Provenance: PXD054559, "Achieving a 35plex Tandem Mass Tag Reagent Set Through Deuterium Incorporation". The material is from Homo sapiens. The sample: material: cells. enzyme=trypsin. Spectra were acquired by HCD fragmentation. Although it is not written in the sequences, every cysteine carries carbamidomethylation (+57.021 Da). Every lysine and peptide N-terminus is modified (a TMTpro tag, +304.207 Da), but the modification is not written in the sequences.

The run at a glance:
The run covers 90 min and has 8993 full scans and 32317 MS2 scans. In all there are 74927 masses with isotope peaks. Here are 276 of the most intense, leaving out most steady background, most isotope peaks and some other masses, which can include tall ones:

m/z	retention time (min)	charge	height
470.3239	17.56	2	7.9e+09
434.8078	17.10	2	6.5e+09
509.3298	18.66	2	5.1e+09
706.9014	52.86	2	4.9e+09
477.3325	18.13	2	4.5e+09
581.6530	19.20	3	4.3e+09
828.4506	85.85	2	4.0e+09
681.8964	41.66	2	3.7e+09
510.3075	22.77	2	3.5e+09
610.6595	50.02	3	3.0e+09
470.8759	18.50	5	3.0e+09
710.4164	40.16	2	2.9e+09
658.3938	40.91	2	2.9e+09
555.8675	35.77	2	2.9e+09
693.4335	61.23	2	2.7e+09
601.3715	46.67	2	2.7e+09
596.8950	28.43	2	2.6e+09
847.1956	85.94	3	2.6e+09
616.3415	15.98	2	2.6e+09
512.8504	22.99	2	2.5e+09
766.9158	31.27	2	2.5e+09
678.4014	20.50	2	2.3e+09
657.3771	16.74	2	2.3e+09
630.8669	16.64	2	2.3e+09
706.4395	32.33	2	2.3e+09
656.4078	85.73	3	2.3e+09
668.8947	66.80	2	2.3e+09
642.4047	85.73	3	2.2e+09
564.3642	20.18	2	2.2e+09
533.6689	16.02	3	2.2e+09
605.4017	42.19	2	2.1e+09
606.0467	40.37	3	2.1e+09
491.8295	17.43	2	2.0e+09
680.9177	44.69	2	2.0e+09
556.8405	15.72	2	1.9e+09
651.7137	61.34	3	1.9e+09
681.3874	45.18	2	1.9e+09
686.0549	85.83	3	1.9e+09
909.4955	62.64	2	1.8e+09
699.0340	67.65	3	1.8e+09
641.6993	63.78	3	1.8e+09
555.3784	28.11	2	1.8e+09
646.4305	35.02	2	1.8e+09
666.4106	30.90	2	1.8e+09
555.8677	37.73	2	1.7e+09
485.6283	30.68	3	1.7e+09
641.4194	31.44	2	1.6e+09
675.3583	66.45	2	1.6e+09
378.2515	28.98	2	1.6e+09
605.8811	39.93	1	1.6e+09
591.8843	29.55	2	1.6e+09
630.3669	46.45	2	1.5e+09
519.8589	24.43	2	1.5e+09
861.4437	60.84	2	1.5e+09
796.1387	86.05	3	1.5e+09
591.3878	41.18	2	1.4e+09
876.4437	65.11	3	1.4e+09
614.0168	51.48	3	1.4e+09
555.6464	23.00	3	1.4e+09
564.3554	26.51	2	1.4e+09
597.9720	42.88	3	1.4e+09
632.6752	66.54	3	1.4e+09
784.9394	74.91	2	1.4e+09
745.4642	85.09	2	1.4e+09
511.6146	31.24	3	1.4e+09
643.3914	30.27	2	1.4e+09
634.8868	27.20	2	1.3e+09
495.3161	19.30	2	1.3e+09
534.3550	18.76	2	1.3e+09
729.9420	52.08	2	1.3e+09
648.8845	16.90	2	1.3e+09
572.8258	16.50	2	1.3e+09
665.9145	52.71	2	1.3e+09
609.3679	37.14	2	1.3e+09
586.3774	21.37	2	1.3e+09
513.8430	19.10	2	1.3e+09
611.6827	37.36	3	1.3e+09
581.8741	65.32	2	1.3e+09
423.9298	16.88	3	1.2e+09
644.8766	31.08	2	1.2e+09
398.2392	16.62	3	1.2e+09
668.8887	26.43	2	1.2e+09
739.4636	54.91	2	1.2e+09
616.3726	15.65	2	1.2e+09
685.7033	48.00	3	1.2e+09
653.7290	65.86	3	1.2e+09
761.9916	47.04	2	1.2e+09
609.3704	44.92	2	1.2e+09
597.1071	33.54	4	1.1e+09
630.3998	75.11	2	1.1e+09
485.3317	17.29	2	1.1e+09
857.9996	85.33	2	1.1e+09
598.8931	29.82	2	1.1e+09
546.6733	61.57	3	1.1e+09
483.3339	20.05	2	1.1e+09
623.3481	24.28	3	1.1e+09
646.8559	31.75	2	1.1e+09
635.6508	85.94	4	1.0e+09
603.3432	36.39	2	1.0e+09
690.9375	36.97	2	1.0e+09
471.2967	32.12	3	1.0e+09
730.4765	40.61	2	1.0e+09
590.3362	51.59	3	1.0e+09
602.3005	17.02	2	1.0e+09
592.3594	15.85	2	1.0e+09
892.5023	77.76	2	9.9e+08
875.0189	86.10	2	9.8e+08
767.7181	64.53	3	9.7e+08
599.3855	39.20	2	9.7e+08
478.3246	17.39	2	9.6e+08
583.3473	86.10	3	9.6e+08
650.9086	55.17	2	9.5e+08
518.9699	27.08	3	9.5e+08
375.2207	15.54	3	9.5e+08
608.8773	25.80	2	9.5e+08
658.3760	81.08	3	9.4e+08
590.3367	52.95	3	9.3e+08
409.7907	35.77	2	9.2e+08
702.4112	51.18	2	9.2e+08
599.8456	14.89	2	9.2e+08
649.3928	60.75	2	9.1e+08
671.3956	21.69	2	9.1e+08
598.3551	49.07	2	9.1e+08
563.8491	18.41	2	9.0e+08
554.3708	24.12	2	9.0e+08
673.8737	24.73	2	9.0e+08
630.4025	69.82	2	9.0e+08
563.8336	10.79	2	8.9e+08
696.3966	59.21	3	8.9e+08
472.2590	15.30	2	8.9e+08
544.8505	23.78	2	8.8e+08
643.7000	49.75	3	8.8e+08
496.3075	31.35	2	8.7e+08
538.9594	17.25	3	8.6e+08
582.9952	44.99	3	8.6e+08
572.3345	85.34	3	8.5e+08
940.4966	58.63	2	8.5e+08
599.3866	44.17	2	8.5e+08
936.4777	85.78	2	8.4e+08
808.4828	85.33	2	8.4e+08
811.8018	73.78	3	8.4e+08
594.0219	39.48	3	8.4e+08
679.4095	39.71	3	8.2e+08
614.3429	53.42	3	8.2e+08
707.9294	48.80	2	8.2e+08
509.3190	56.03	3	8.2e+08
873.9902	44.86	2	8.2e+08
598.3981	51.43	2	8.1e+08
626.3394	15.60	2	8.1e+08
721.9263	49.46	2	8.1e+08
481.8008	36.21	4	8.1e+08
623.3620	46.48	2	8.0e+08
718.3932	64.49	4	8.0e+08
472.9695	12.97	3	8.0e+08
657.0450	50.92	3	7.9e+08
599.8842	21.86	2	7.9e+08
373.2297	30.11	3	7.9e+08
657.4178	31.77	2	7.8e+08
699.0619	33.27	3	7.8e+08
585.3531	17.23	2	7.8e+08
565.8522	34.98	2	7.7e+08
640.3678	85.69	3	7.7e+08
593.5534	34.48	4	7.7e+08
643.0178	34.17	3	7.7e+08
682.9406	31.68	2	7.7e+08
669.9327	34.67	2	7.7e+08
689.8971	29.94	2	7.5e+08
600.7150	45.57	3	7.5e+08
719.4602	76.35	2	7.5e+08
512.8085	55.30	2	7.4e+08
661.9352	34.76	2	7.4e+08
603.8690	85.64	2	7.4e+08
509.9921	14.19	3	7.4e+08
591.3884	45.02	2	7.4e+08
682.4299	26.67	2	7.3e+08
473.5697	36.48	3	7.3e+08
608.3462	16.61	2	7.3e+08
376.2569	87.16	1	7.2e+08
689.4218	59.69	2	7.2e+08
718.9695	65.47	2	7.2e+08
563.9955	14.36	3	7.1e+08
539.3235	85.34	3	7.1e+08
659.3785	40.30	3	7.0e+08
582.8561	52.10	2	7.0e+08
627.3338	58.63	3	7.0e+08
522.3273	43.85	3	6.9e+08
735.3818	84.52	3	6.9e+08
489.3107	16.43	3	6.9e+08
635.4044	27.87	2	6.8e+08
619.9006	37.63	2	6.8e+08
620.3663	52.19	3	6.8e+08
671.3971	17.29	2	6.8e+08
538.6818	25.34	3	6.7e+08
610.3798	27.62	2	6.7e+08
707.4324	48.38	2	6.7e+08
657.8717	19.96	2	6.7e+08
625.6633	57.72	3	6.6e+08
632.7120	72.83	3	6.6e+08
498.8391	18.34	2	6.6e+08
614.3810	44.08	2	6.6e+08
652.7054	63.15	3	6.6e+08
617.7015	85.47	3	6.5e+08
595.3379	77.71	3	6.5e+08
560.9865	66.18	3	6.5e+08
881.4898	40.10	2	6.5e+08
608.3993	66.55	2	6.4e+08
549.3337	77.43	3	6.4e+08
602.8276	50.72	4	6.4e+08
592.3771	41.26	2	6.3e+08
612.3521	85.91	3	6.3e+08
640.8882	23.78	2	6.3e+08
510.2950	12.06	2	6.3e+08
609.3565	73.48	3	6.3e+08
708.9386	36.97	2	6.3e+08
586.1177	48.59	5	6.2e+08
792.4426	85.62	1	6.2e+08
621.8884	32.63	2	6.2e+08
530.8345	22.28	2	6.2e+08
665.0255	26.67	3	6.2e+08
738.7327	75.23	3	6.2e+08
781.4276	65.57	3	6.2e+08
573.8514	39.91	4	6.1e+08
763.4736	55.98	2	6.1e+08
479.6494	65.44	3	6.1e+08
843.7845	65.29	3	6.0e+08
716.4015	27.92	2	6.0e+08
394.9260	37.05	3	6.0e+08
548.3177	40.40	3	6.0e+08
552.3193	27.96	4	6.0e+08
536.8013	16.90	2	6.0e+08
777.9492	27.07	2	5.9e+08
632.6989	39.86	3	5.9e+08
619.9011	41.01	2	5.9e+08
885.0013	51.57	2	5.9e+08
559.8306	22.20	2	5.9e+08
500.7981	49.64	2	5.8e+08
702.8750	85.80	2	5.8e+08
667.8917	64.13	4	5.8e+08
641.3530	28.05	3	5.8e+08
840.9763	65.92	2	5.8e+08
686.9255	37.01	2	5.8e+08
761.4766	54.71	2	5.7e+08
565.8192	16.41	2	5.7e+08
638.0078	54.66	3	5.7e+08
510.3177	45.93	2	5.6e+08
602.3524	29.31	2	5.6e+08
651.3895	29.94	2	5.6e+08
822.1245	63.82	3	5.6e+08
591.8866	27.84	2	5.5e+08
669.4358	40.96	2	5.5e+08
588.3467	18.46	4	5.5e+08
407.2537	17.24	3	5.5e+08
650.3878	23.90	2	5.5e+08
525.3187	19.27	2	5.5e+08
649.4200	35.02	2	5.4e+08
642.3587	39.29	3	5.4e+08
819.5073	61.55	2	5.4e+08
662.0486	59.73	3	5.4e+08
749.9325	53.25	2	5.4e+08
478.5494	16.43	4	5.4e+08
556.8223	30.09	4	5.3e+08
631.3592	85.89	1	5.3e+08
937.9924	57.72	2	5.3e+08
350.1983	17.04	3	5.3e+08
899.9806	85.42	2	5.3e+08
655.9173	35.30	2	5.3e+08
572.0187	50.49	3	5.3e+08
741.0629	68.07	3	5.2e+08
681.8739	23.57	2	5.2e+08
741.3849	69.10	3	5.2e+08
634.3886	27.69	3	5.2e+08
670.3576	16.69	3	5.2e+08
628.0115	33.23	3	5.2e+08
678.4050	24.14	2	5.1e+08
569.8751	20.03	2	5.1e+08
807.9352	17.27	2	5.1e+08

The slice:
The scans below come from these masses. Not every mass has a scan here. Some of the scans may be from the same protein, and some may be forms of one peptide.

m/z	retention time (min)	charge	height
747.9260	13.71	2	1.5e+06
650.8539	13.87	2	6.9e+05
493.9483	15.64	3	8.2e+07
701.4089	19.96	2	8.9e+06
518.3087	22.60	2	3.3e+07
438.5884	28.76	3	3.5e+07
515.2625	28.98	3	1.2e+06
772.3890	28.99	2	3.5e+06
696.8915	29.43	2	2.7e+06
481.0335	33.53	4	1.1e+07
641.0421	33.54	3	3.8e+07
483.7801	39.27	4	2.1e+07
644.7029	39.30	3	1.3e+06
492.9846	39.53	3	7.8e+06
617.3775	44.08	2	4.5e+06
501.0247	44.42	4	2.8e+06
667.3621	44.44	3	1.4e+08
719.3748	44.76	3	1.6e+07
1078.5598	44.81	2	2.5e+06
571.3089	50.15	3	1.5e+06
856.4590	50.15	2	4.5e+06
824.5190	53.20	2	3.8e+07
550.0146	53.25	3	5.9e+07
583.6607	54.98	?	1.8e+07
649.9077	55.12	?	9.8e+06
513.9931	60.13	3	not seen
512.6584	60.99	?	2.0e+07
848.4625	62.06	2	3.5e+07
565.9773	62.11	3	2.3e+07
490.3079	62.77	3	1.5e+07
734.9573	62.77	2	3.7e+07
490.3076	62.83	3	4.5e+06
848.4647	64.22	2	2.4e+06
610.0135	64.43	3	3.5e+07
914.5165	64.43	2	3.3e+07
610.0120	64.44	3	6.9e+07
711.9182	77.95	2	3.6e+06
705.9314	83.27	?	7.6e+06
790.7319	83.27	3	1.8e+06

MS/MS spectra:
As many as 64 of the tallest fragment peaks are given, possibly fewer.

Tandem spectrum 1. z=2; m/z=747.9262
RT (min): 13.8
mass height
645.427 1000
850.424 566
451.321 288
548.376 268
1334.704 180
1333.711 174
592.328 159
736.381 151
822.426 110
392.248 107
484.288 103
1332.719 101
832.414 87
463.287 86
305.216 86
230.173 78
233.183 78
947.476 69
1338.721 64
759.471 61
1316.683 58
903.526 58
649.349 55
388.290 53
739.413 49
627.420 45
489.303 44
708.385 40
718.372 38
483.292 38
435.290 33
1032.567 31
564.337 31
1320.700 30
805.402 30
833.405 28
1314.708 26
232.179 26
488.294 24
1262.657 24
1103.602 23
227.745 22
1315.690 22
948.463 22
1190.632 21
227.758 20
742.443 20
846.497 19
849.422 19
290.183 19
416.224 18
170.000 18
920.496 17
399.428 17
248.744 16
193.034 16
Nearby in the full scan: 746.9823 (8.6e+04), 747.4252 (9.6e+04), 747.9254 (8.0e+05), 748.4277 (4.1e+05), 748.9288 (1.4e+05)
Fragment matches:
451.32 y1 +K
548.38 y2 +P
645.43 y3 +P
759.47 y4 +N
846.50 y5 +S
903.53 y6 +G
1032.57 y7 +E
1103.60 y8 +A
392.25 b1 +S
463.29 b2 +A
592.33 b3 +E
649.35 b4 +G
736.38 b5 +S
850.42 b6 +N
947.48 b7 +P
627.42 y3-18
742.44 y4-17
718.37 b5-18
832.41 b6-18
833.41 b6-17
435.29 a2
564.34 a3
708.39 a5
822.43 a6
739.41 precursor-17(2+)
305.22 tag ion
Call: SAEGSNPPK
Posterior probability: 0.99

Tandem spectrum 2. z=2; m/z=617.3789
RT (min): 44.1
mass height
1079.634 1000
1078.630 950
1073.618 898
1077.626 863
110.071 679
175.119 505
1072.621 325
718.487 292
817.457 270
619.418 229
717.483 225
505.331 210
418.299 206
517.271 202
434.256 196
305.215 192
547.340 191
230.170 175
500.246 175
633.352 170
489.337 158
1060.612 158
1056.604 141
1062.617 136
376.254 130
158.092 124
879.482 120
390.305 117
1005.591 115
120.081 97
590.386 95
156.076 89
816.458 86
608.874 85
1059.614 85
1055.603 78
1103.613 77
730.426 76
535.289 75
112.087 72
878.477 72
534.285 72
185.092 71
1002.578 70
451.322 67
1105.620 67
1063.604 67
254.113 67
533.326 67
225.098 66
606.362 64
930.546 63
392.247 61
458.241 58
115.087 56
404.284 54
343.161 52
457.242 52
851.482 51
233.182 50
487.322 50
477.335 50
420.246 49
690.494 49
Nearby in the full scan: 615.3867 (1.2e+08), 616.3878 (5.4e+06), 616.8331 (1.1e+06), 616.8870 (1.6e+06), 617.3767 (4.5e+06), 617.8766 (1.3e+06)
Fragment matches:
175.12 y1 +R
517.27 y5
816.46 y8 +SLV
418.30 b1 +L
505.33 b2 +S
717.48 b4 +LV
158.09 y1-17
500.25 y5-17
487.32 b2-18
390.31 a1
477.34 a2
112.09 imm. R-17
305.22 tag ion
Call: LSLVPSSAR
Posterior probability: 0.95

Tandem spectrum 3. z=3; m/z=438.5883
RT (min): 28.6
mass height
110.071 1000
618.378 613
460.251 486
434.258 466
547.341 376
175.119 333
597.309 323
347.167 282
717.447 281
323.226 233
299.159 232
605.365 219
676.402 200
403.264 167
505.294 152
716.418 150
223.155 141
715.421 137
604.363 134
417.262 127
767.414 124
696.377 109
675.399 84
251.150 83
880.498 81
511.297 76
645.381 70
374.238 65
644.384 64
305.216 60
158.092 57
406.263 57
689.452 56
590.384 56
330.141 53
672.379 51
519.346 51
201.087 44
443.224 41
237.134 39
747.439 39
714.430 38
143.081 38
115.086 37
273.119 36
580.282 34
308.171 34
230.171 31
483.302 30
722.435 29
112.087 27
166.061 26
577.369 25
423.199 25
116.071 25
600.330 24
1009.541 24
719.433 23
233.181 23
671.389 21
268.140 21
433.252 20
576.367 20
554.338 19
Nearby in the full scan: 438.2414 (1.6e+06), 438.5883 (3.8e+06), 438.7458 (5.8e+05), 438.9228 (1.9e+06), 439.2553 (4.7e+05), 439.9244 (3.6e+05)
Fragment matches:
175.12 y1 +R
347.17 y3 +GD
460.25 y4 +I
597.31 y5 +H
299.16 y5(2+)
696.38 y6 +V
767.41 y7 +A
880.50 y8 +I
434.26 b1 +E
547.34 b2 +I
618.38 b3 +A
717.45 b4 +V
158.09 y1-17
273.12 y2-17
330.14 y3-17
443.22 y4-17
580.28 y5-17
406.26 a1
519.35 a2
590.38 a3
689.45 a4
223.16 int HI-28
237.13 int VH
251.15 int HI
308.17 int AVH
423.20 int HIGD
110.07 imm. H
112.09 imm. R-17
305.22 tag ion
Call: EIAVHIGDR
Posterior probability: 0.99

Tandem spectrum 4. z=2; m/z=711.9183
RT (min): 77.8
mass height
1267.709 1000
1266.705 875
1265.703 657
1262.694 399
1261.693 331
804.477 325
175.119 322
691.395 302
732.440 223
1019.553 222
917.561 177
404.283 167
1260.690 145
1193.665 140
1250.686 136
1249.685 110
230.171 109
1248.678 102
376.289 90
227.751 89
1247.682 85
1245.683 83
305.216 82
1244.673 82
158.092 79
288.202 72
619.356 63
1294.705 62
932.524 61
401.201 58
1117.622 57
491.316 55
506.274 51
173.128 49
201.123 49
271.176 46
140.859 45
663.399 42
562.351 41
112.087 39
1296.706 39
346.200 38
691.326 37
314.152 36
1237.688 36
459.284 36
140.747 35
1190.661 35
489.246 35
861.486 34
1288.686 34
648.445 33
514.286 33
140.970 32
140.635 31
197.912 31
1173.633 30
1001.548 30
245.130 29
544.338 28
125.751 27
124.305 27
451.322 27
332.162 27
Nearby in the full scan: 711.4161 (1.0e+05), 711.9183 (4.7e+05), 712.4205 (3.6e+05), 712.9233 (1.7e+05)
Fragment matches:
175.12 y1 +R
288.20 y2 +I
506.27 y4 +MS
619.36 y5 +L
732.44 y6 +L
861.49 y7 +E
932.52 y8 +A
1019.55 y9 +S
404.28 b1 +V
491.32 b2 +S
562.35 b3 +A
691.40 b4 +E
804.48 b5 +L
917.56 b6 +L
158.09 y1-17
271.18 y2-17
489.25 y4-17
1001.55 y9-18
544.34 b3-18
1117.62 b8-18
376.29 a1
663.40 a4
314.15 int LMS-18
332.16 int LMS
401.20 int SAEL
112.09 imm. R-17
305.22 tag ion
Call: VSAELLMSIR
Posterior probability: 0.99

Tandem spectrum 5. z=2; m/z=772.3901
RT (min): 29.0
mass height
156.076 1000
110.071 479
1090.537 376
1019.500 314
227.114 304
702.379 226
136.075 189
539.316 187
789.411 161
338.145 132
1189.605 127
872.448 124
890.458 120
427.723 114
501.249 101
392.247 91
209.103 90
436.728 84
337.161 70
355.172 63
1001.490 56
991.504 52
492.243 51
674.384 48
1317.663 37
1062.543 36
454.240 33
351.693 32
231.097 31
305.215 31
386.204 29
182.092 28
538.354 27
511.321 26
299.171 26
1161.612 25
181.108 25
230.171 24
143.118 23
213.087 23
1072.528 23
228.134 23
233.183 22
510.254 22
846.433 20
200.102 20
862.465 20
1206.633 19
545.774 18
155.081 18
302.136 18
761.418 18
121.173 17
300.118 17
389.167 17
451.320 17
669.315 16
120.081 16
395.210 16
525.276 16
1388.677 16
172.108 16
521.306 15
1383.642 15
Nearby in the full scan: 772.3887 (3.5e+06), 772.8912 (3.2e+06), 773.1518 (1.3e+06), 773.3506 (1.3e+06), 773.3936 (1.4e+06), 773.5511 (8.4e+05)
Fragment matches:
156.08 y1 +H
227.11 y2 +A
355.17 y3 +Q
454.24 y4 +V
525.28 y5 +A
392.25 b1 +S
539.32 b2 +F
702.38 b3 +Y
789.41 b4 +S
890.46 b5 +T
1019.50 b6 +E
1090.54 b7 +A
1189.61 b8 +V
1317.66 b9 +Q
209.10 y2-18
337.16 y3-18
338.15 y3-17
521.31 b2-18
872.45 b5-18
1001.49 b6-18
1072.53 b7-18
511.32 a2
674.38 a3
761.42 a4
862.47 a5
991.50 a6
1062.54 a7
1161.61 a8
172.11 int QA-28
200.10 int QA
213.09 int TE-18
228.13 int VQ
231.10 int TE
299.17 int AVQ
302.14 int TEA
389.17 int STEA
110.07 imm. H
120.08 imm. F
136.08 imm. Y
305.22 tag ion
Call: SFYSTEAVQAH
Posterior probability: 0.99

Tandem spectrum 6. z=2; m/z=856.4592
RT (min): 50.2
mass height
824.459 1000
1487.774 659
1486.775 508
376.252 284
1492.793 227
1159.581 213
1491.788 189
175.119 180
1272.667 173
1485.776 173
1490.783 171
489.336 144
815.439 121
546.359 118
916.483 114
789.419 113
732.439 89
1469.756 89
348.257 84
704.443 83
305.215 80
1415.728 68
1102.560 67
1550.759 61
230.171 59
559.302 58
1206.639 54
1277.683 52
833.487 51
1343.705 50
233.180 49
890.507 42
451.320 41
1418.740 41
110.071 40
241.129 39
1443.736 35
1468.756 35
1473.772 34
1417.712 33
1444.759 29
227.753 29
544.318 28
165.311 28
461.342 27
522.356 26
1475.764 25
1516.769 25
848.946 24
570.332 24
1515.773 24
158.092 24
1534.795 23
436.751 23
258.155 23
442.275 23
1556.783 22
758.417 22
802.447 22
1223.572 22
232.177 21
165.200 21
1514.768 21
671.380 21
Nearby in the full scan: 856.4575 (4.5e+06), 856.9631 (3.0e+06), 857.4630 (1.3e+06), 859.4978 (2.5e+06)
Fragment matches:
175.12 y1 +R
376.25 b1 +A
489.34 b2 +L
546.36 b3 +G
732.44 b4 +W
833.49 b5 +T
890.51 b6 +G
1206.64 b10
1277.68 b11 +A
158.09 y1-17
258.16 y2-64
442.28 y4-64
671.38 y7-64
758.42 y8-64
815.44 y9-64
916.48 y10-64
1102.56 y11-64
1159.58 y12-64
1272.67 y13-64
348.26 a1
461.34 a2
704.44 a4
824.46 precursor-64(2+)
305.22 tag ion
Call: ALGWTGSTGAALM(+15.99)R
Posterior probability: 0.99

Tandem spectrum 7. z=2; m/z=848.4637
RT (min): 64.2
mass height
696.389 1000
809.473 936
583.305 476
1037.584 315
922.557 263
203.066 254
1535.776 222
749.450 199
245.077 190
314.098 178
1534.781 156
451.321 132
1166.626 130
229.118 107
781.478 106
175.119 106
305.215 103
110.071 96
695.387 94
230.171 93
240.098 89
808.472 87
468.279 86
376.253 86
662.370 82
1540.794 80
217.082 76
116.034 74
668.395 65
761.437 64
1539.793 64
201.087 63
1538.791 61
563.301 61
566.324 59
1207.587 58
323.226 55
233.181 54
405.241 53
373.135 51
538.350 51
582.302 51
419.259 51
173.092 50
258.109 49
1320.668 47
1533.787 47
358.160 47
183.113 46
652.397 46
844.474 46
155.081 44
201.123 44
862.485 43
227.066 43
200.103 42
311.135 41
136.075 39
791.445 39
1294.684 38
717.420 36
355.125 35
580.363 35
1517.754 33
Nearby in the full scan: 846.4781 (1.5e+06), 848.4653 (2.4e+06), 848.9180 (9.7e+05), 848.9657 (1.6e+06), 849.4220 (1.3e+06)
Fragment matches:
175.12 y1 +R
1207.59 y12
1320.67 y13 +L
376.25 b1 +A
305.22 tag ion
Call: ALGWTGSTGAALMR
Posterior probability: 0.60
Next best: YIAM(+15.99)CREK isolated at M+1 [0.05]; none of these [0.35]
The evidence is split between these peptides.

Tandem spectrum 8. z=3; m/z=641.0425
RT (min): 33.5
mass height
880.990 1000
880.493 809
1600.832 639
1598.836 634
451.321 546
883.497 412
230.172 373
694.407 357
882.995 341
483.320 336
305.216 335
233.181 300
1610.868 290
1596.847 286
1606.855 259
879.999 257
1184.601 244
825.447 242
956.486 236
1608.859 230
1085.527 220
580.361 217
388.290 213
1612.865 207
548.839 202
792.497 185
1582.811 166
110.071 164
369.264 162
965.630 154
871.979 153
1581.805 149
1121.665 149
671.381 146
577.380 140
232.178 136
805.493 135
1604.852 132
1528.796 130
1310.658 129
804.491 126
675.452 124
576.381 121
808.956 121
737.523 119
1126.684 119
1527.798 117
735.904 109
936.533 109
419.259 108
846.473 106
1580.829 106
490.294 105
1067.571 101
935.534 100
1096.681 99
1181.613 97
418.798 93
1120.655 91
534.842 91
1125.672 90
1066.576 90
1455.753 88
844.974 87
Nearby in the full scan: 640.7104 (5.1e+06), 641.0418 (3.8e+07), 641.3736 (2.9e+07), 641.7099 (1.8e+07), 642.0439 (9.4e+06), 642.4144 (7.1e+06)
Fragment matches:
451.32 y1 +K
580.36 y2 +E
694.41 y3 +N
825.45 y4 +M
956.49 y5 +M
1085.53 y6 +E
1184.60 y7 +V
737.52 b1 +K
369.26 b1(2+)
418.80 b2(2+) +V
965.63 b3 +E
483.32 b3(2+)
1096.68 b4 +M
548.84 b4(2+)
671.38 b6(2+) +MN
735.90 b7(2+) +E
305.22 tag ion
Call: KVEMMNEK
Posterior probability: 0.99

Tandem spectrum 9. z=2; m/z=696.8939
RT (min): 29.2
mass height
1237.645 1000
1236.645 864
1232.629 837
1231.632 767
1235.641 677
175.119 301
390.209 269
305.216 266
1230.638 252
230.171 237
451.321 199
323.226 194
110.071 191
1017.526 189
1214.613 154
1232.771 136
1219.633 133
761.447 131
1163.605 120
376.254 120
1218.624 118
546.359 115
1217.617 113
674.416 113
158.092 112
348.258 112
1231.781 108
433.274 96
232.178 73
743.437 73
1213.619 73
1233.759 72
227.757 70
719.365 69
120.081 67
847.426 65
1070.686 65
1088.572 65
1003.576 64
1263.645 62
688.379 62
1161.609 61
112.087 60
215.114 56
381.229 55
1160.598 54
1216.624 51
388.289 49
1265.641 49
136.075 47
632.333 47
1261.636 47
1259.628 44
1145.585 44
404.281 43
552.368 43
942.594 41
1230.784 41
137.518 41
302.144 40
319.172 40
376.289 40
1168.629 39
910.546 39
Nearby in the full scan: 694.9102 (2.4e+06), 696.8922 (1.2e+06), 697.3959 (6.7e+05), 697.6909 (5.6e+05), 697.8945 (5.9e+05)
Fragment matches:
175.12 y1 +R
319.17 y3 +SG
390.21 y4 +A
632.33 y6 +LE
719.37 y7 +S
847.43 y8 +Q
1017.53 y10 +GL
376.25 b1 +A
433.27 b2 +G
546.36 b3 +L
674.42 b4 +Q
761.45 b5 +S
1003.58 b7 +LE
158.09 y1-17
215.11 y2-17
302.14 y3-17
743.44 b5-18
348.26 a1
688.38 precursor-17(2+)
112.09 imm. R-17
305.22 tag ion
Call: AGLQSLEASGR
Posterior probability: 0.99

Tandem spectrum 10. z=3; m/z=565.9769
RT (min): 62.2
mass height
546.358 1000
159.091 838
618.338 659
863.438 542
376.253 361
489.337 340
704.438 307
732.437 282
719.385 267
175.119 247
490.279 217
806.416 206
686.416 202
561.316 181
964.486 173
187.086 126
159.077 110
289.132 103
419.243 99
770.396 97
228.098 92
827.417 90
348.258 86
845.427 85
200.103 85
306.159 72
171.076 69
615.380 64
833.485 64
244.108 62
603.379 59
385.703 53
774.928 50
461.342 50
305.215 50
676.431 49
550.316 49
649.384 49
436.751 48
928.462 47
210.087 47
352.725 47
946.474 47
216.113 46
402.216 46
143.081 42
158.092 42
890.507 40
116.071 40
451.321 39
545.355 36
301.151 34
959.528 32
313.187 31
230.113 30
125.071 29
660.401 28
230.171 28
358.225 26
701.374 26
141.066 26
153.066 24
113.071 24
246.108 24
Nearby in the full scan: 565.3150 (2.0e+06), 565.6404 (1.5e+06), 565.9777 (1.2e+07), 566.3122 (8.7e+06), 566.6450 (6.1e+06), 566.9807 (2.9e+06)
Compared with scan 6, the neutral mass is about 15.99 Da lighter. The peaks in common include scan 6's b1, b2, b3, b4, b5, b6 and y1.
Fragment matches:
175.12 y1 +R
306.16 y2 +M
419.24 y3 +L
490.28 y4 +A
561.32 y5 +A
618.34 y6 +G
719.39 y7 +T
806.42 y8 +S
863.44 y9 +G
964.49 y10 +T
376.25 b1 +A
489.34 b2 +L
546.36 b3 +G
732.44 b4 +W
833.49 b5 +T
890.51 b6 +G
158.09 y1-17
289.13 y2-17
402.22 y3-17
701.37 y7-18
845.43 y9-18
946.47 y10-18
959.53 b7-18
348.26 a1
461.34 a2
704.44 a4
141.07 int TG-18
143.08 int AA
159.08 int TG
200.10 int GAA
216.11 int GW-28
228.10 int TGS-18
230.11 int TGA
244.11 int GW
246.11 int TGS
301.15 int TGAA
313.19 int GAAL
159.09 imm. W
305.22 tag ion
Call: ALGWTGSTGAALMR
Posterior probability: 0.99

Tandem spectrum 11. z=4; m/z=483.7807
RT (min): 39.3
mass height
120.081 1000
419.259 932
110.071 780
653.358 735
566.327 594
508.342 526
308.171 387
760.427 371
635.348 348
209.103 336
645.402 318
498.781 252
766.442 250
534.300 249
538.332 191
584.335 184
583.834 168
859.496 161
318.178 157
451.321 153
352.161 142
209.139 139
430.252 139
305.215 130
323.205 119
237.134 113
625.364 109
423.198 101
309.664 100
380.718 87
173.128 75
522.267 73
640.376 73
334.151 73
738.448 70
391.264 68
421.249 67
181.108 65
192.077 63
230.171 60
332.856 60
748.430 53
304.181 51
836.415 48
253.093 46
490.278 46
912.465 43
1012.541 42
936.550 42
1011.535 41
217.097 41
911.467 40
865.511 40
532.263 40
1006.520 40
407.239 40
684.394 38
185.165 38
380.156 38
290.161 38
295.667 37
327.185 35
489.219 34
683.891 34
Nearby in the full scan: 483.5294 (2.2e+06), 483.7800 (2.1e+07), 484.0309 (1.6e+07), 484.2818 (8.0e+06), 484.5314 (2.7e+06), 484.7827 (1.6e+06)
Fragment matches:
451.32 y1 +K
508.34 y2 +G
645.40 y3 +H
323.21 y3(2+)
760.43 y4 +D
380.72 y4(2+)
859.50 y5 +V
430.25 y5(2+)
498.78 y6(2+) +H
332.86 y6(3+)
534.30 y7(2+) +A
583.83 y8(2+) +V
640.38 y9(2+) +I
683.89 y10(2+) +S
419.26 b1 +N
566.33 b2 +F
653.36 b3 +S
766.44 b4 +I
865.51 b5 +V
936.55 b6 +A
421.25 y5-18(2+)
635.35 b3-18
748.43 b4-18
391.26 a1
538.33 a2
625.36 a3
738.45 a4
181.11 int AH-28
209.10 int AH
209.14 int HV-28
237.13 int HV
253.09 int DH
308.17 int VAH
352.16 int HVD
407.24 int VAHV
423.20 int AHVD
489.22 int HVDH
110.07 imm. H
120.08 imm. F
305.22 tag ion
584.34 y8(2+) iso1
684.39 y10(2+) iso1
Call: NFSIVAHVDHGK
Posterior probability: 0.99

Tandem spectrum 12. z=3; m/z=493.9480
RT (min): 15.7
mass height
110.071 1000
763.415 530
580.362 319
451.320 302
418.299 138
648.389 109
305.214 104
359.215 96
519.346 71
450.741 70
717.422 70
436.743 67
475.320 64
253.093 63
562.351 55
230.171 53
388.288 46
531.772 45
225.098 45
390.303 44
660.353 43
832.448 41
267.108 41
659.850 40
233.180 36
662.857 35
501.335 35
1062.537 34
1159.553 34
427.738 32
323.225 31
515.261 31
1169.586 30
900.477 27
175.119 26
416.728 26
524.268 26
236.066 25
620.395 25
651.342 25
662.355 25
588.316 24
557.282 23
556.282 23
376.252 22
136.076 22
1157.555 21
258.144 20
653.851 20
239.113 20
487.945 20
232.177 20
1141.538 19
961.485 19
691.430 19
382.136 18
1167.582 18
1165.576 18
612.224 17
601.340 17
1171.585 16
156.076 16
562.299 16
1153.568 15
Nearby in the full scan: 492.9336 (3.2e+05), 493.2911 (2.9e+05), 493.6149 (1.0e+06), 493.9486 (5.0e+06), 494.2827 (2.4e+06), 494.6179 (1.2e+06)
Fragment matches:
451.32 y1 +K
580.36 y2 +E
717.42 y3 +H
359.22 y3(2+)
832.45 y4 +D
416.73 y4(2+)
961.49 y5 +E
1062.54 y6 +T
531.77 y6(2+)
418.30 b1 +I
519.35 b2 +T
648.39 b3 +E
763.42 b4 +D
900.48 b5 +H
450.74 b5(2+)
515.26 b6(2+) +E
562.35 y2-18
501.34 b2-18
390.30 a1
620.40 a3
487.95 precursor-18(3+)
225.10 int DH-28
239.11 int HE-28
253.09 int DH
267.11 int HE
382.14 int EDH
110.07 imm. H
305.21 tag ion
Call: ITEDHEK
Posterior probability: 0.99

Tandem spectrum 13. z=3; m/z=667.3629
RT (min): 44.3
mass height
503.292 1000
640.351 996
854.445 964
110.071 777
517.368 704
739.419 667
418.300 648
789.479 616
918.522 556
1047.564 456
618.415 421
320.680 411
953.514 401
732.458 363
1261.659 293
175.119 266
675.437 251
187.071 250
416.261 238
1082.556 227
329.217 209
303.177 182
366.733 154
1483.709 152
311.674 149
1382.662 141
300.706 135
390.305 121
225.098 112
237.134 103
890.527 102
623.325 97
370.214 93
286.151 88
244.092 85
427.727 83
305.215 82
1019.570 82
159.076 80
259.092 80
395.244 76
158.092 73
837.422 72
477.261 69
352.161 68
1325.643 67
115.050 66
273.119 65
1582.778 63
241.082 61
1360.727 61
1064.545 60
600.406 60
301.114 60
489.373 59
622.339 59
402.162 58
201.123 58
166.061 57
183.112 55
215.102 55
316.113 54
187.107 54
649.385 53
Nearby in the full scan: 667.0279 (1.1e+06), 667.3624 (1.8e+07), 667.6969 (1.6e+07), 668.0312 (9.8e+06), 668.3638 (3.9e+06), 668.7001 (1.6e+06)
Fragment matches:
175.12 y1 +R
303.18 y3 +GA
416.26 y4 +L
503.29 y5 +S
640.35 y6 +H
320.68 y6(2+)
739.42 y7 +V
370.21 y7(2+)
854.45 y8 +D
427.73 y8(2+)
953.51 y9 +V
477.26 y9(2+)
1082.56 y10 +E
1325.64 y13 +GGE
1382.66 y14 +G
1483.71 y15 +T
1582.78 y16 +V
418.30 b1 +L
517.37 b2 +V
618.42 b3 +T
675.44 b4 +G
732.46 b5 +G
789.48 b6 +G
918.52 b7 +E
1047.56 b8 +E
1261.66 b10 +VD
1360.73 b11 +V
158.09 y1-17
286.15 y3-17
622.34 y6-18
623.33 y6-17
311.67 y6-18(2+)
837.42 y8-17
1064.55 y10-18
600.41 b3-18
390.31 a1
489.37 a2
890.53 a7
1019.57 a8
115.05 int GG
159.08 int TG
183.11 int VT-18
187.07 int GE
187.11 int VD-28
201.12 int VT
215.10 int VD
225.10 int HS
237.13 int VH
241.08 int EE-18
244.09 int GGE
259.09 int EE
273.12 int TGGG
301.11 int GGGE
316.11 int GEE
352.16 int DVH
110.07 imm. H
305.22 tag ion
Call: LVTGGGEEVDVHSLGAR
Posterior probability: 0.99

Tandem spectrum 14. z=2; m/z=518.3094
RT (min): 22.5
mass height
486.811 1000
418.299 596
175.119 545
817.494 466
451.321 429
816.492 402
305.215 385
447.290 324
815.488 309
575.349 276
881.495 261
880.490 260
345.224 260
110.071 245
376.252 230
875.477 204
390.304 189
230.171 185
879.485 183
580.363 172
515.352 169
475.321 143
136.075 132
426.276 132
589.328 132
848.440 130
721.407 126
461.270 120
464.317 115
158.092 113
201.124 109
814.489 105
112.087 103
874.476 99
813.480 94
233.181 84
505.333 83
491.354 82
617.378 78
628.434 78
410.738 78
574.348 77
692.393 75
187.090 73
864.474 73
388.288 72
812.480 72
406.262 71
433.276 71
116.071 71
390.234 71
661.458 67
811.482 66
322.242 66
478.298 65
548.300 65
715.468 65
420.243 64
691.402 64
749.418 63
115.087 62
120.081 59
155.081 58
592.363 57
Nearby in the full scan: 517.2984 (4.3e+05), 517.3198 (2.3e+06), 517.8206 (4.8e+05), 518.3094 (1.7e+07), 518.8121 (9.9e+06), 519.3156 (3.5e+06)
Fragment matches:
175.12 y1 +R
345.22 y3 +VA
376.25 b1 +A
475.32 b2 +V
691.40 b4 +SE
158.09 y1-17
112.09 imm. R-17
305.22 tag ion
Call: AVSEVAR
Posterior probability: 0.50
Next best: LSGEGLR [0.10]; none of these [0.40]
The evidence is split between these peptides.

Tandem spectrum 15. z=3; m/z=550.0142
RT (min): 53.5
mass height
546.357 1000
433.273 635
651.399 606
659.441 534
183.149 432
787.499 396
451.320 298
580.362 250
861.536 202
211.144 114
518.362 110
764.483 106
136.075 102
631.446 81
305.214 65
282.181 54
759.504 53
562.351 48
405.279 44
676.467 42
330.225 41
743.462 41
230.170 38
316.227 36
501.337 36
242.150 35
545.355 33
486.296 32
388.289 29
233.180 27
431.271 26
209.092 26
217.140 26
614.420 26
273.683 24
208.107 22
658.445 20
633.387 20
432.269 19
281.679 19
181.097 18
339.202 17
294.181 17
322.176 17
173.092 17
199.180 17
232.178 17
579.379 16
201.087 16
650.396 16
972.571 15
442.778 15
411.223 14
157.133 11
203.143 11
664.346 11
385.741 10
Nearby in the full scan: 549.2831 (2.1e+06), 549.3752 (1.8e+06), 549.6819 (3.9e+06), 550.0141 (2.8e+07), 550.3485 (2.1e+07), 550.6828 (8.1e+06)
Fragment matches:
451.32 y1 +K
580.36 y2 +E
651.40 y3 +A
764.48 y4 +I
861.54 y5 +P
431.27 y5(2+)
433.27 b1 +Q
546.36 b2 +L
659.44 b3 +I
787.50 b4 +Q
562.35 y2-18
281.68 y2-18(2+)
633.39 y3-18
972.57 y6-17
486.30 y6-18(2+)
405.28 a1
518.36 a2
631.45 a3
759.50 a4
173.09 int AE-28
183.15 int PI-28
201.09 int AE
211.14 int PI
242.15 int IQ
282.18 int PIA
339.20 int IQP
411.22 int PIAE
305.21 tag ion
Call: QLIQPIAEK
Posterior probability: 0.99

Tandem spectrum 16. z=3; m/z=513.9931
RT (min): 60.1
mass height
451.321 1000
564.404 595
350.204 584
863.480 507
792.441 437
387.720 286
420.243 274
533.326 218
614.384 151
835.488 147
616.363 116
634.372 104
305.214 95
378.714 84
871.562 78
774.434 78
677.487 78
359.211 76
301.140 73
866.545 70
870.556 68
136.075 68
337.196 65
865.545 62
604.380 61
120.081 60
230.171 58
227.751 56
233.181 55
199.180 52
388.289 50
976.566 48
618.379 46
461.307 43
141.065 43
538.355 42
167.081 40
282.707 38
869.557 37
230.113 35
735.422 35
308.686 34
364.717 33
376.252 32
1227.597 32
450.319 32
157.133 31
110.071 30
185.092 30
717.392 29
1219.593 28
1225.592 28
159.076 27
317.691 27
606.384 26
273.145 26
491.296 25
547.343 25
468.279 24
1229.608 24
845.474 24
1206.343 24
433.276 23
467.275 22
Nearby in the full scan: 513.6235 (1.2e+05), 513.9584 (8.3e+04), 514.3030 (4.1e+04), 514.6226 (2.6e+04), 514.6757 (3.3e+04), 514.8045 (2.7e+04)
Fragment matches:
451.32 y1 +K
564.40 y2 +L
282.71 y2(2+)
677.49 y3 +L
420.24 b1 +D
533.33 b2 +L
634.37 b3 +T
735.42 b4 +T
792.44 b5 +G
863.48 b6 +A
976.57 b7 +L
616.36 b3-18
774.43 b5-18
845.47 b6-18
606.38 a3
835.49 a6
141.07 int TG-18
159.08 int TG
230.11 int TGA
305.21 tag ion
Call: DLTTGALLK
Posterior probability: 0.99

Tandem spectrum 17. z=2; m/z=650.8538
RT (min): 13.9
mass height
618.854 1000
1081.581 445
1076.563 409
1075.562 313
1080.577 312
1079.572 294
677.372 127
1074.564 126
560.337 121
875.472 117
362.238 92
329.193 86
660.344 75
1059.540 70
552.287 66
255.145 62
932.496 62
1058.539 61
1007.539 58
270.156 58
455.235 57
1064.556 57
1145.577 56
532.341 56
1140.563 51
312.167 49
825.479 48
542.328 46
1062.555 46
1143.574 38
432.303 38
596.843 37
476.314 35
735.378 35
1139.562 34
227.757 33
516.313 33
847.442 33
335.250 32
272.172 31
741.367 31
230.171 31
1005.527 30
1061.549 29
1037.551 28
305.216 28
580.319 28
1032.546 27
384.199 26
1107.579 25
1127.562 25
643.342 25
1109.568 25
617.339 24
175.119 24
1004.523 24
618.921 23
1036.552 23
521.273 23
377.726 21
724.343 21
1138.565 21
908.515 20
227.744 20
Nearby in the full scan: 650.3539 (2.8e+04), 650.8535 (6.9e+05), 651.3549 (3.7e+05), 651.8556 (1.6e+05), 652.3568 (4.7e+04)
Fragment matches:
175.12 y1 +R
272.17 y2 +P
329.19 y3 +G
741.37 y7
362.24 b1 +G
560.34 b3 +PT
825.48 b6 +PPA
255.15 y2-17
312.17 y3-17
580.32 y6-64
677.37 y7-64
724.34 y7-17
875.47 y9-64
542.33 b3-18
908.52 b7-64
532.34 a3
618.85 precursor-64(2+)
305.22 tag ion
Call: GPTPPAM(+15.99)GPR
Posterior probability: 0.90

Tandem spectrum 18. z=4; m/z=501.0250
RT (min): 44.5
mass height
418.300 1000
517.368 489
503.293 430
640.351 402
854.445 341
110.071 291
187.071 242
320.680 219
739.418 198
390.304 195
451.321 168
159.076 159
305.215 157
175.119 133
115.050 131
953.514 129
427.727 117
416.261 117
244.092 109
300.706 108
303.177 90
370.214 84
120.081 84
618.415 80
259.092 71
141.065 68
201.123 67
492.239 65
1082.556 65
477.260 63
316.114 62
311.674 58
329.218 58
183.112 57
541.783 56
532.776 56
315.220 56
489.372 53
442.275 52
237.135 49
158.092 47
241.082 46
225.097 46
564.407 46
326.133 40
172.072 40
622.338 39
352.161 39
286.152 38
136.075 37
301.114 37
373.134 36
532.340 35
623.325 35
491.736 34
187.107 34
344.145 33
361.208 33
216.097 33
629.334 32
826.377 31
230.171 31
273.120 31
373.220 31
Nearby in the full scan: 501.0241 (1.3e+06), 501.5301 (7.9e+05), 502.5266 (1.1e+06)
Fragment matches:
175.12 y1 +R
303.18 y3 +GA
416.26 y4 +L
503.29 y5 +S
640.35 y6 +H
320.68 y6(2+)
739.42 y7 +V
370.21 y7(2+)
854.45 y8 +D
427.73 y8(2+)
953.51 y9 +V
477.26 y9(2+)
1082.56 y10 +E
541.78 y10(2+)
418.30 b1 +L
517.37 b2 +V
618.42 b3 +T
158.09 y1-17
286.15 y3-17
622.34 y6-18
623.33 y6-17
311.67 y6-18(2+)
361.21 y7-18(2+)
532.78 y10-18(2+)
390.30 a1
489.37 a2
115.05 int GG
141.07 int TG-18
159.08 int TG
172.07 int GGG
183.11 int VT-18
187.07 int GE
201.12 int VT
216.10 int TGG
225.10 int HS
237.14 int VH
241.08 int EE-18
244.09 int GGE
259.09 int EE
273.12 int TGGG
301.11 int GGGE
316.11 int GEE
326.13 int EVD-18
344.15 int EVD
352.16 int DVH
373.13 int GGEE
110.07 imm. H
305.22 tag ion
Call: LVTGGGEEVDVHSLGAR isolated at M+1
Posterior probability: 0.99

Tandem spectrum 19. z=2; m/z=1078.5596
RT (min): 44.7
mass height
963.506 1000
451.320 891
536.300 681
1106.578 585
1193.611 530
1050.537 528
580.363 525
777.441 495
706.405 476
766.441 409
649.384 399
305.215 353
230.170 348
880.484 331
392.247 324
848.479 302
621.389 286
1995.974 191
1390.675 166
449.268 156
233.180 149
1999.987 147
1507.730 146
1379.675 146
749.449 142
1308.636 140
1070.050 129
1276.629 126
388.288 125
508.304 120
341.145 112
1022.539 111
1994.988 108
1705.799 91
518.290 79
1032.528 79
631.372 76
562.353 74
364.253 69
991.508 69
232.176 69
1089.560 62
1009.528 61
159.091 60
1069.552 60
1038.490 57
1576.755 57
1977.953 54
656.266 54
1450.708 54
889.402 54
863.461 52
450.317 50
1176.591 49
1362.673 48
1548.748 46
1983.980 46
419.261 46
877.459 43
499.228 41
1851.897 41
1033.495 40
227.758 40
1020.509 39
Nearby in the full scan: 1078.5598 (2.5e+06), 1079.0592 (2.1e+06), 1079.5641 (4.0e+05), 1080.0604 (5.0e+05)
Fragment matches:
451.32 y1 +K
580.36 y2 +E
766.44 y3 +W
880.48 y4 +N
1009.53 y5 +E
1106.58 y6 +P
1193.61 y7 +S
1308.64 y8 +D
1379.68 y9 +A
1450.71 y10 +A
1507.73 y11 +G
392.25 b1 +S
449.27 b2 +G
536.30 b3 +S
649.38 b4 +I
706.41 b5 +G
777.44 b6 +A
848.48 b7 +A
963.51 b8 +D
1050.54 b9 +S
1276.63 b11 +PE
1390.68 b12 +N
1576.76 b13 +W
1705.80 b14 +E
562.35 y2-18
863.46 y4-17
991.51 y5-18
1089.56 y6-17
1176.59 y7-17
518.29 b3-18
631.37 b4-18
1032.53 b9-18
364.25 a1
508.30 a3
621.39 a4
749.45 a6
1022.54 a9
1362.67 a12
1069.55 precursor-18(2+)
1070.05 precursor-17(2+)
341.15 int PEN
656.27 int PENWE
159.09 imm. W
305.22 tag ion
Call: SGSIGAADSPENWEK
Posterior probability: 0.99

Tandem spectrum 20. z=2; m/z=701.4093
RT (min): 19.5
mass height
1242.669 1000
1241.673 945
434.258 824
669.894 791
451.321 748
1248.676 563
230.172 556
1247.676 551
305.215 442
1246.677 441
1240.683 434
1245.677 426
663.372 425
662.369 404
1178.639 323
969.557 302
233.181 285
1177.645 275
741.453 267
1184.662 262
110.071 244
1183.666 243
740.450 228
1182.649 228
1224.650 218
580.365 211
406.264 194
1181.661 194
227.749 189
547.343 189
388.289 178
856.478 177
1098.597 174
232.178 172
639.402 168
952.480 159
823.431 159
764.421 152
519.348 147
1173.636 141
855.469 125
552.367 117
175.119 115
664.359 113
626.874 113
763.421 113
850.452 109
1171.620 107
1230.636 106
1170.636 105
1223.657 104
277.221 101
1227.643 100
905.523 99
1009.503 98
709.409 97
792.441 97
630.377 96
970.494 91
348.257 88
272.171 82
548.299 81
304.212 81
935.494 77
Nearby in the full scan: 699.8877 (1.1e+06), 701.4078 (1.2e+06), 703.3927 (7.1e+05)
Fragment matches:
451.32 y1 +K
552.37 y2 +T
639.40 y3 +S
740.45 y4 +T
434.26 b1 +E
547.34 b2 +I
662.37 b3 +D
763.42 b4 +T
850.45 b5 +S
406.26 a1
519.35 a2
305.22 tag ion
Call: EIDTSTK
Posterior probability: 0.99

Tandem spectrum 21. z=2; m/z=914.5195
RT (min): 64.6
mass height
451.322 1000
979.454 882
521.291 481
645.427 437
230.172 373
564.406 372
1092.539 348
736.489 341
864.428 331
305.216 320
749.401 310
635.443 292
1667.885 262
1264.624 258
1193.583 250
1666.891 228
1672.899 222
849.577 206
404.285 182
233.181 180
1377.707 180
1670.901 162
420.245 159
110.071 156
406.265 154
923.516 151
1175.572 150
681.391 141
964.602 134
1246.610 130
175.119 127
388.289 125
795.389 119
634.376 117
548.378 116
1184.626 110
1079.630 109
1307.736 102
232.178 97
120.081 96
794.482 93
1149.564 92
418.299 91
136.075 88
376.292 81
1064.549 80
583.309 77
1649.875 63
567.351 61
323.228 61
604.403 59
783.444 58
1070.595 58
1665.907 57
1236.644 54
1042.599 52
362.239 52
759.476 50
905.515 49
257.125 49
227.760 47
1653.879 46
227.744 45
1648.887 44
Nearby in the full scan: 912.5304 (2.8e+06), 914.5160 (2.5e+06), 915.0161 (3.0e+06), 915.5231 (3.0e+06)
Fragment matches:
451.32 y1 +K
564.41 y2 +L
635.44 y3 +A
736.49 y4 +T
849.58 y5 +I
964.60 y6 +D
1079.63 y7 +D
1307.74 y9 +LD
406.27 b1 +T
521.29 b2 +D
634.38 b3 +L
749.40 b4 +D
864.43 b5 +D
979.45 b6 +D
1092.54 b7 +I
1193.58 b8 +T
1264.62 b9 +A
1377.71 b10 +L
1175.57 b8-18
1246.61 b9-18
1064.55 a7
905.52 precursor-18(2+)
305.22 tag ion
Call: TDLDDDITALK
Posterior probability: 0.90

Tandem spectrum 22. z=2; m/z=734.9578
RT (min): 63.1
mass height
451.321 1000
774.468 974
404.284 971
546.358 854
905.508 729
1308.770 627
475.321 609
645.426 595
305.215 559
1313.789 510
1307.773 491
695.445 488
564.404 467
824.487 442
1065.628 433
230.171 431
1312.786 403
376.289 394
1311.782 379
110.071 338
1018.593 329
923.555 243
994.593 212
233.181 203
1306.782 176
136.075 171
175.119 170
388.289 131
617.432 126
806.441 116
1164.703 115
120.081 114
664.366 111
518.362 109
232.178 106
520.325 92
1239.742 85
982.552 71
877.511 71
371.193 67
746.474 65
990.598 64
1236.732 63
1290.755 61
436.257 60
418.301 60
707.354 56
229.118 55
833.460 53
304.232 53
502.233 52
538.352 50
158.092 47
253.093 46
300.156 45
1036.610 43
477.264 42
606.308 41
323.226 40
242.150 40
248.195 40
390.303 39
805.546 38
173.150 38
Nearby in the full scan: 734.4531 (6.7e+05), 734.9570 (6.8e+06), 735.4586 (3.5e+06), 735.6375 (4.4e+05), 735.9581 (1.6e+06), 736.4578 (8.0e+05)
Fragment matches:
451.32 y1 +K
564.40 y2 +L
695.45 y3 +M
824.49 y4 +E
923.56 y5 +V
994.59 y6 +A
1065.63 y7 +A
404.28 b1 +V
475.32 b2 +A
546.36 b3 +A
645.43 b4 +V
774.47 b5 +E
905.51 b6 +M
1018.59 b7 +L
376.29 a1
518.36 a3
617.43 a4
746.47 a5
877.51 a6
990.60 a7
229.12 int VE
242.15 int AAV
300.16 int AVE
371.19 int AAVE
305.22 tag ion
Call: VAAVEMLK
Posterior probability: 0.99

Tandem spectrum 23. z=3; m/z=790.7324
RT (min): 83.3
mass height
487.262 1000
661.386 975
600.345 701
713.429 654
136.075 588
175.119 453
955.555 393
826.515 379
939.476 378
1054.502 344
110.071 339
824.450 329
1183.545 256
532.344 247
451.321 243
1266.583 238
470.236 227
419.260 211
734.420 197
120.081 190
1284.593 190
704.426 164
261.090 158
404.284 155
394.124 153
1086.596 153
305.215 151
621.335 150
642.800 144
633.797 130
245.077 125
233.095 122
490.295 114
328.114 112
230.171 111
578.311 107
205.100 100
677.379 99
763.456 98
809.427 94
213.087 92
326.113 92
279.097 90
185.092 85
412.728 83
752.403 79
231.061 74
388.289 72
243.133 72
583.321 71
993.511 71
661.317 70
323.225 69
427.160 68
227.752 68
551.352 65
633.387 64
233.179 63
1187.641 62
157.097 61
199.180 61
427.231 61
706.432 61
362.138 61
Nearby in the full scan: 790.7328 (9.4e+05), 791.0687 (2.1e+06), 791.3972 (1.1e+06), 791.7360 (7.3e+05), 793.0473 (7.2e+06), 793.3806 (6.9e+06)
Fragment matches:
175.12 y1 +R
487.26 y5
600.35 y6 +L
713.43 y7 +I
826.52 y8 +L
955.56 y9 +E
1086.60 y10 +M
1187.64 y11 +T
419.26 b1 +N
532.34 b2 +L
661.39 b3 +E
824.45 b4 +Y
939.48 b5 +D
1054.50 b6 +D
1183.55 b7 +E
1284.59 b8 +T
470.24 y5-17
583.32 y6-17
1266.58 b8-18
633.39 a3
157.10 int PS-28
185.09 int PS
205.10 int TM-28
231.06 int DD
233.10 int TM
243.13 int LE
245.08 int DE
261.09 int ME
279.10 int YD
362.14 int ETM
394.12 int YDD
136.08 imm. Y
305.22 tag ion
Call: NLEYDDETMELILPSGAR
Posterior probability: 0.99

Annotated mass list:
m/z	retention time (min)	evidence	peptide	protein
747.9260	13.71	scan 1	SAEGSNPPK	RB1
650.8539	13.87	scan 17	GPTPPAM(+15.99)GPR	MAP7D1
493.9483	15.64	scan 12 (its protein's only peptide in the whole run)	ITEDHEK	RPF2 (rests on one peptide)
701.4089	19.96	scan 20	EIDTSTK	RB1
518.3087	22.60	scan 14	AVSEVAR (only a guess)	-
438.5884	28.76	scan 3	EIAVHIGDR	CKAP5
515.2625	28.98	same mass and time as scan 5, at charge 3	SFYSTEAVQAH	ZNF622
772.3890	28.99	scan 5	SFYSTEAVQAH	ZNF622
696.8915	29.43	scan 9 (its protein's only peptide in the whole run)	AGLQSLEASGR	TOM1 (rests on one peptide)
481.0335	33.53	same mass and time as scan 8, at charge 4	KVEMMNEK	ZNF622
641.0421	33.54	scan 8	KVEMMNEK	ZNF622
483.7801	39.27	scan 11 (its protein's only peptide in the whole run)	NFSIVAHVDHGK	GUF1 (rests on one peptide)
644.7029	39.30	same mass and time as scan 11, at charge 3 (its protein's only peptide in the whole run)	NFSIVAHVDHGK	GUF1 (rests on one peptide)
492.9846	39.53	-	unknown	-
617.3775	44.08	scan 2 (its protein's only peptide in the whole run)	LSLVPSSAR	FLAD1 (rests on one peptide)
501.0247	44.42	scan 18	LVTGGGEEVDVHSLGAR isolated at M+1	NXN
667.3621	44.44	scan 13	LVTGGGEEVDVHSLGAR	NXN
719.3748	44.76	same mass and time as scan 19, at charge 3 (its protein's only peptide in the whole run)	SGSIGAADSPENWEK	HMCES (rests on one peptide)
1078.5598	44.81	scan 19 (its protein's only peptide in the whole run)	SGSIGAADSPENWEK	HMCES (rests on one peptide)
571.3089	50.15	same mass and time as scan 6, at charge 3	ALGWTGSTGAALM(+15.99)R	ZNF622
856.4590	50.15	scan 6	ALGWTGSTGAALM(+15.99)R	ZNF622
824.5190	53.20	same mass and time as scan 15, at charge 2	QLIQPIAEK	NXN
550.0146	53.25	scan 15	QLIQPIAEK	NXN
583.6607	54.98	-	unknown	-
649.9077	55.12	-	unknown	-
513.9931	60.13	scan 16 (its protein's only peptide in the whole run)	DLTTGALLK	PREP (rests on one peptide)
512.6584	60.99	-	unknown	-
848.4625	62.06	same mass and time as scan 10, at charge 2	ALGWTGSTGAALMR	ZNF622
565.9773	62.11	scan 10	ALGWTGSTGAALMR	ZNF622
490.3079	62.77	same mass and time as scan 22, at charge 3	VAAVEMLK	MYO1D
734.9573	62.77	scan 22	VAAVEMLK	MYO1D
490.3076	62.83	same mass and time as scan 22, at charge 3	VAAVEMLK	MYO1D
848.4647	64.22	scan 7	ALGWTGSTGAALMR (uncertain)	ZNF622, if the peptide is right
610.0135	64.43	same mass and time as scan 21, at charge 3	TDLDDDITALK	CDC73
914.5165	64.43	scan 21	TDLDDDITALK	CDC73
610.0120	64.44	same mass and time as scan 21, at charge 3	TDLDDDITALK	CDC73
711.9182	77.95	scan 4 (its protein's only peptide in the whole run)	VSAELLMSIR	PAXIP1 (rests on one peptide)
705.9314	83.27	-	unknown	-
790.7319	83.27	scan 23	NLEYDDETMELILPSGAR	ZNF622

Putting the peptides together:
- Scans 1 and 20: 2 peptides of Retinoblastoma-associated protein (RB1, P06400). These scans cover residues 137-143 and 862-870 of its 928 residues.
- Scans 5, 6, 8, 10 and 23: 4 peptides of Cytoplasmic 60S subunit biogenesis factor ZNF622 (ZNF622, Q969S3). These scans cover residues 105-112, 314-324, 373-390 and 428-441 of its 477 residues. Scan 7 may belong here too.
- Scans 13, 15 and 18: 2 peptides of Nucleoredoxin (NXN, Q6DKJ4). These scans cover residues 13-29 and 346-354 of its 435 residues.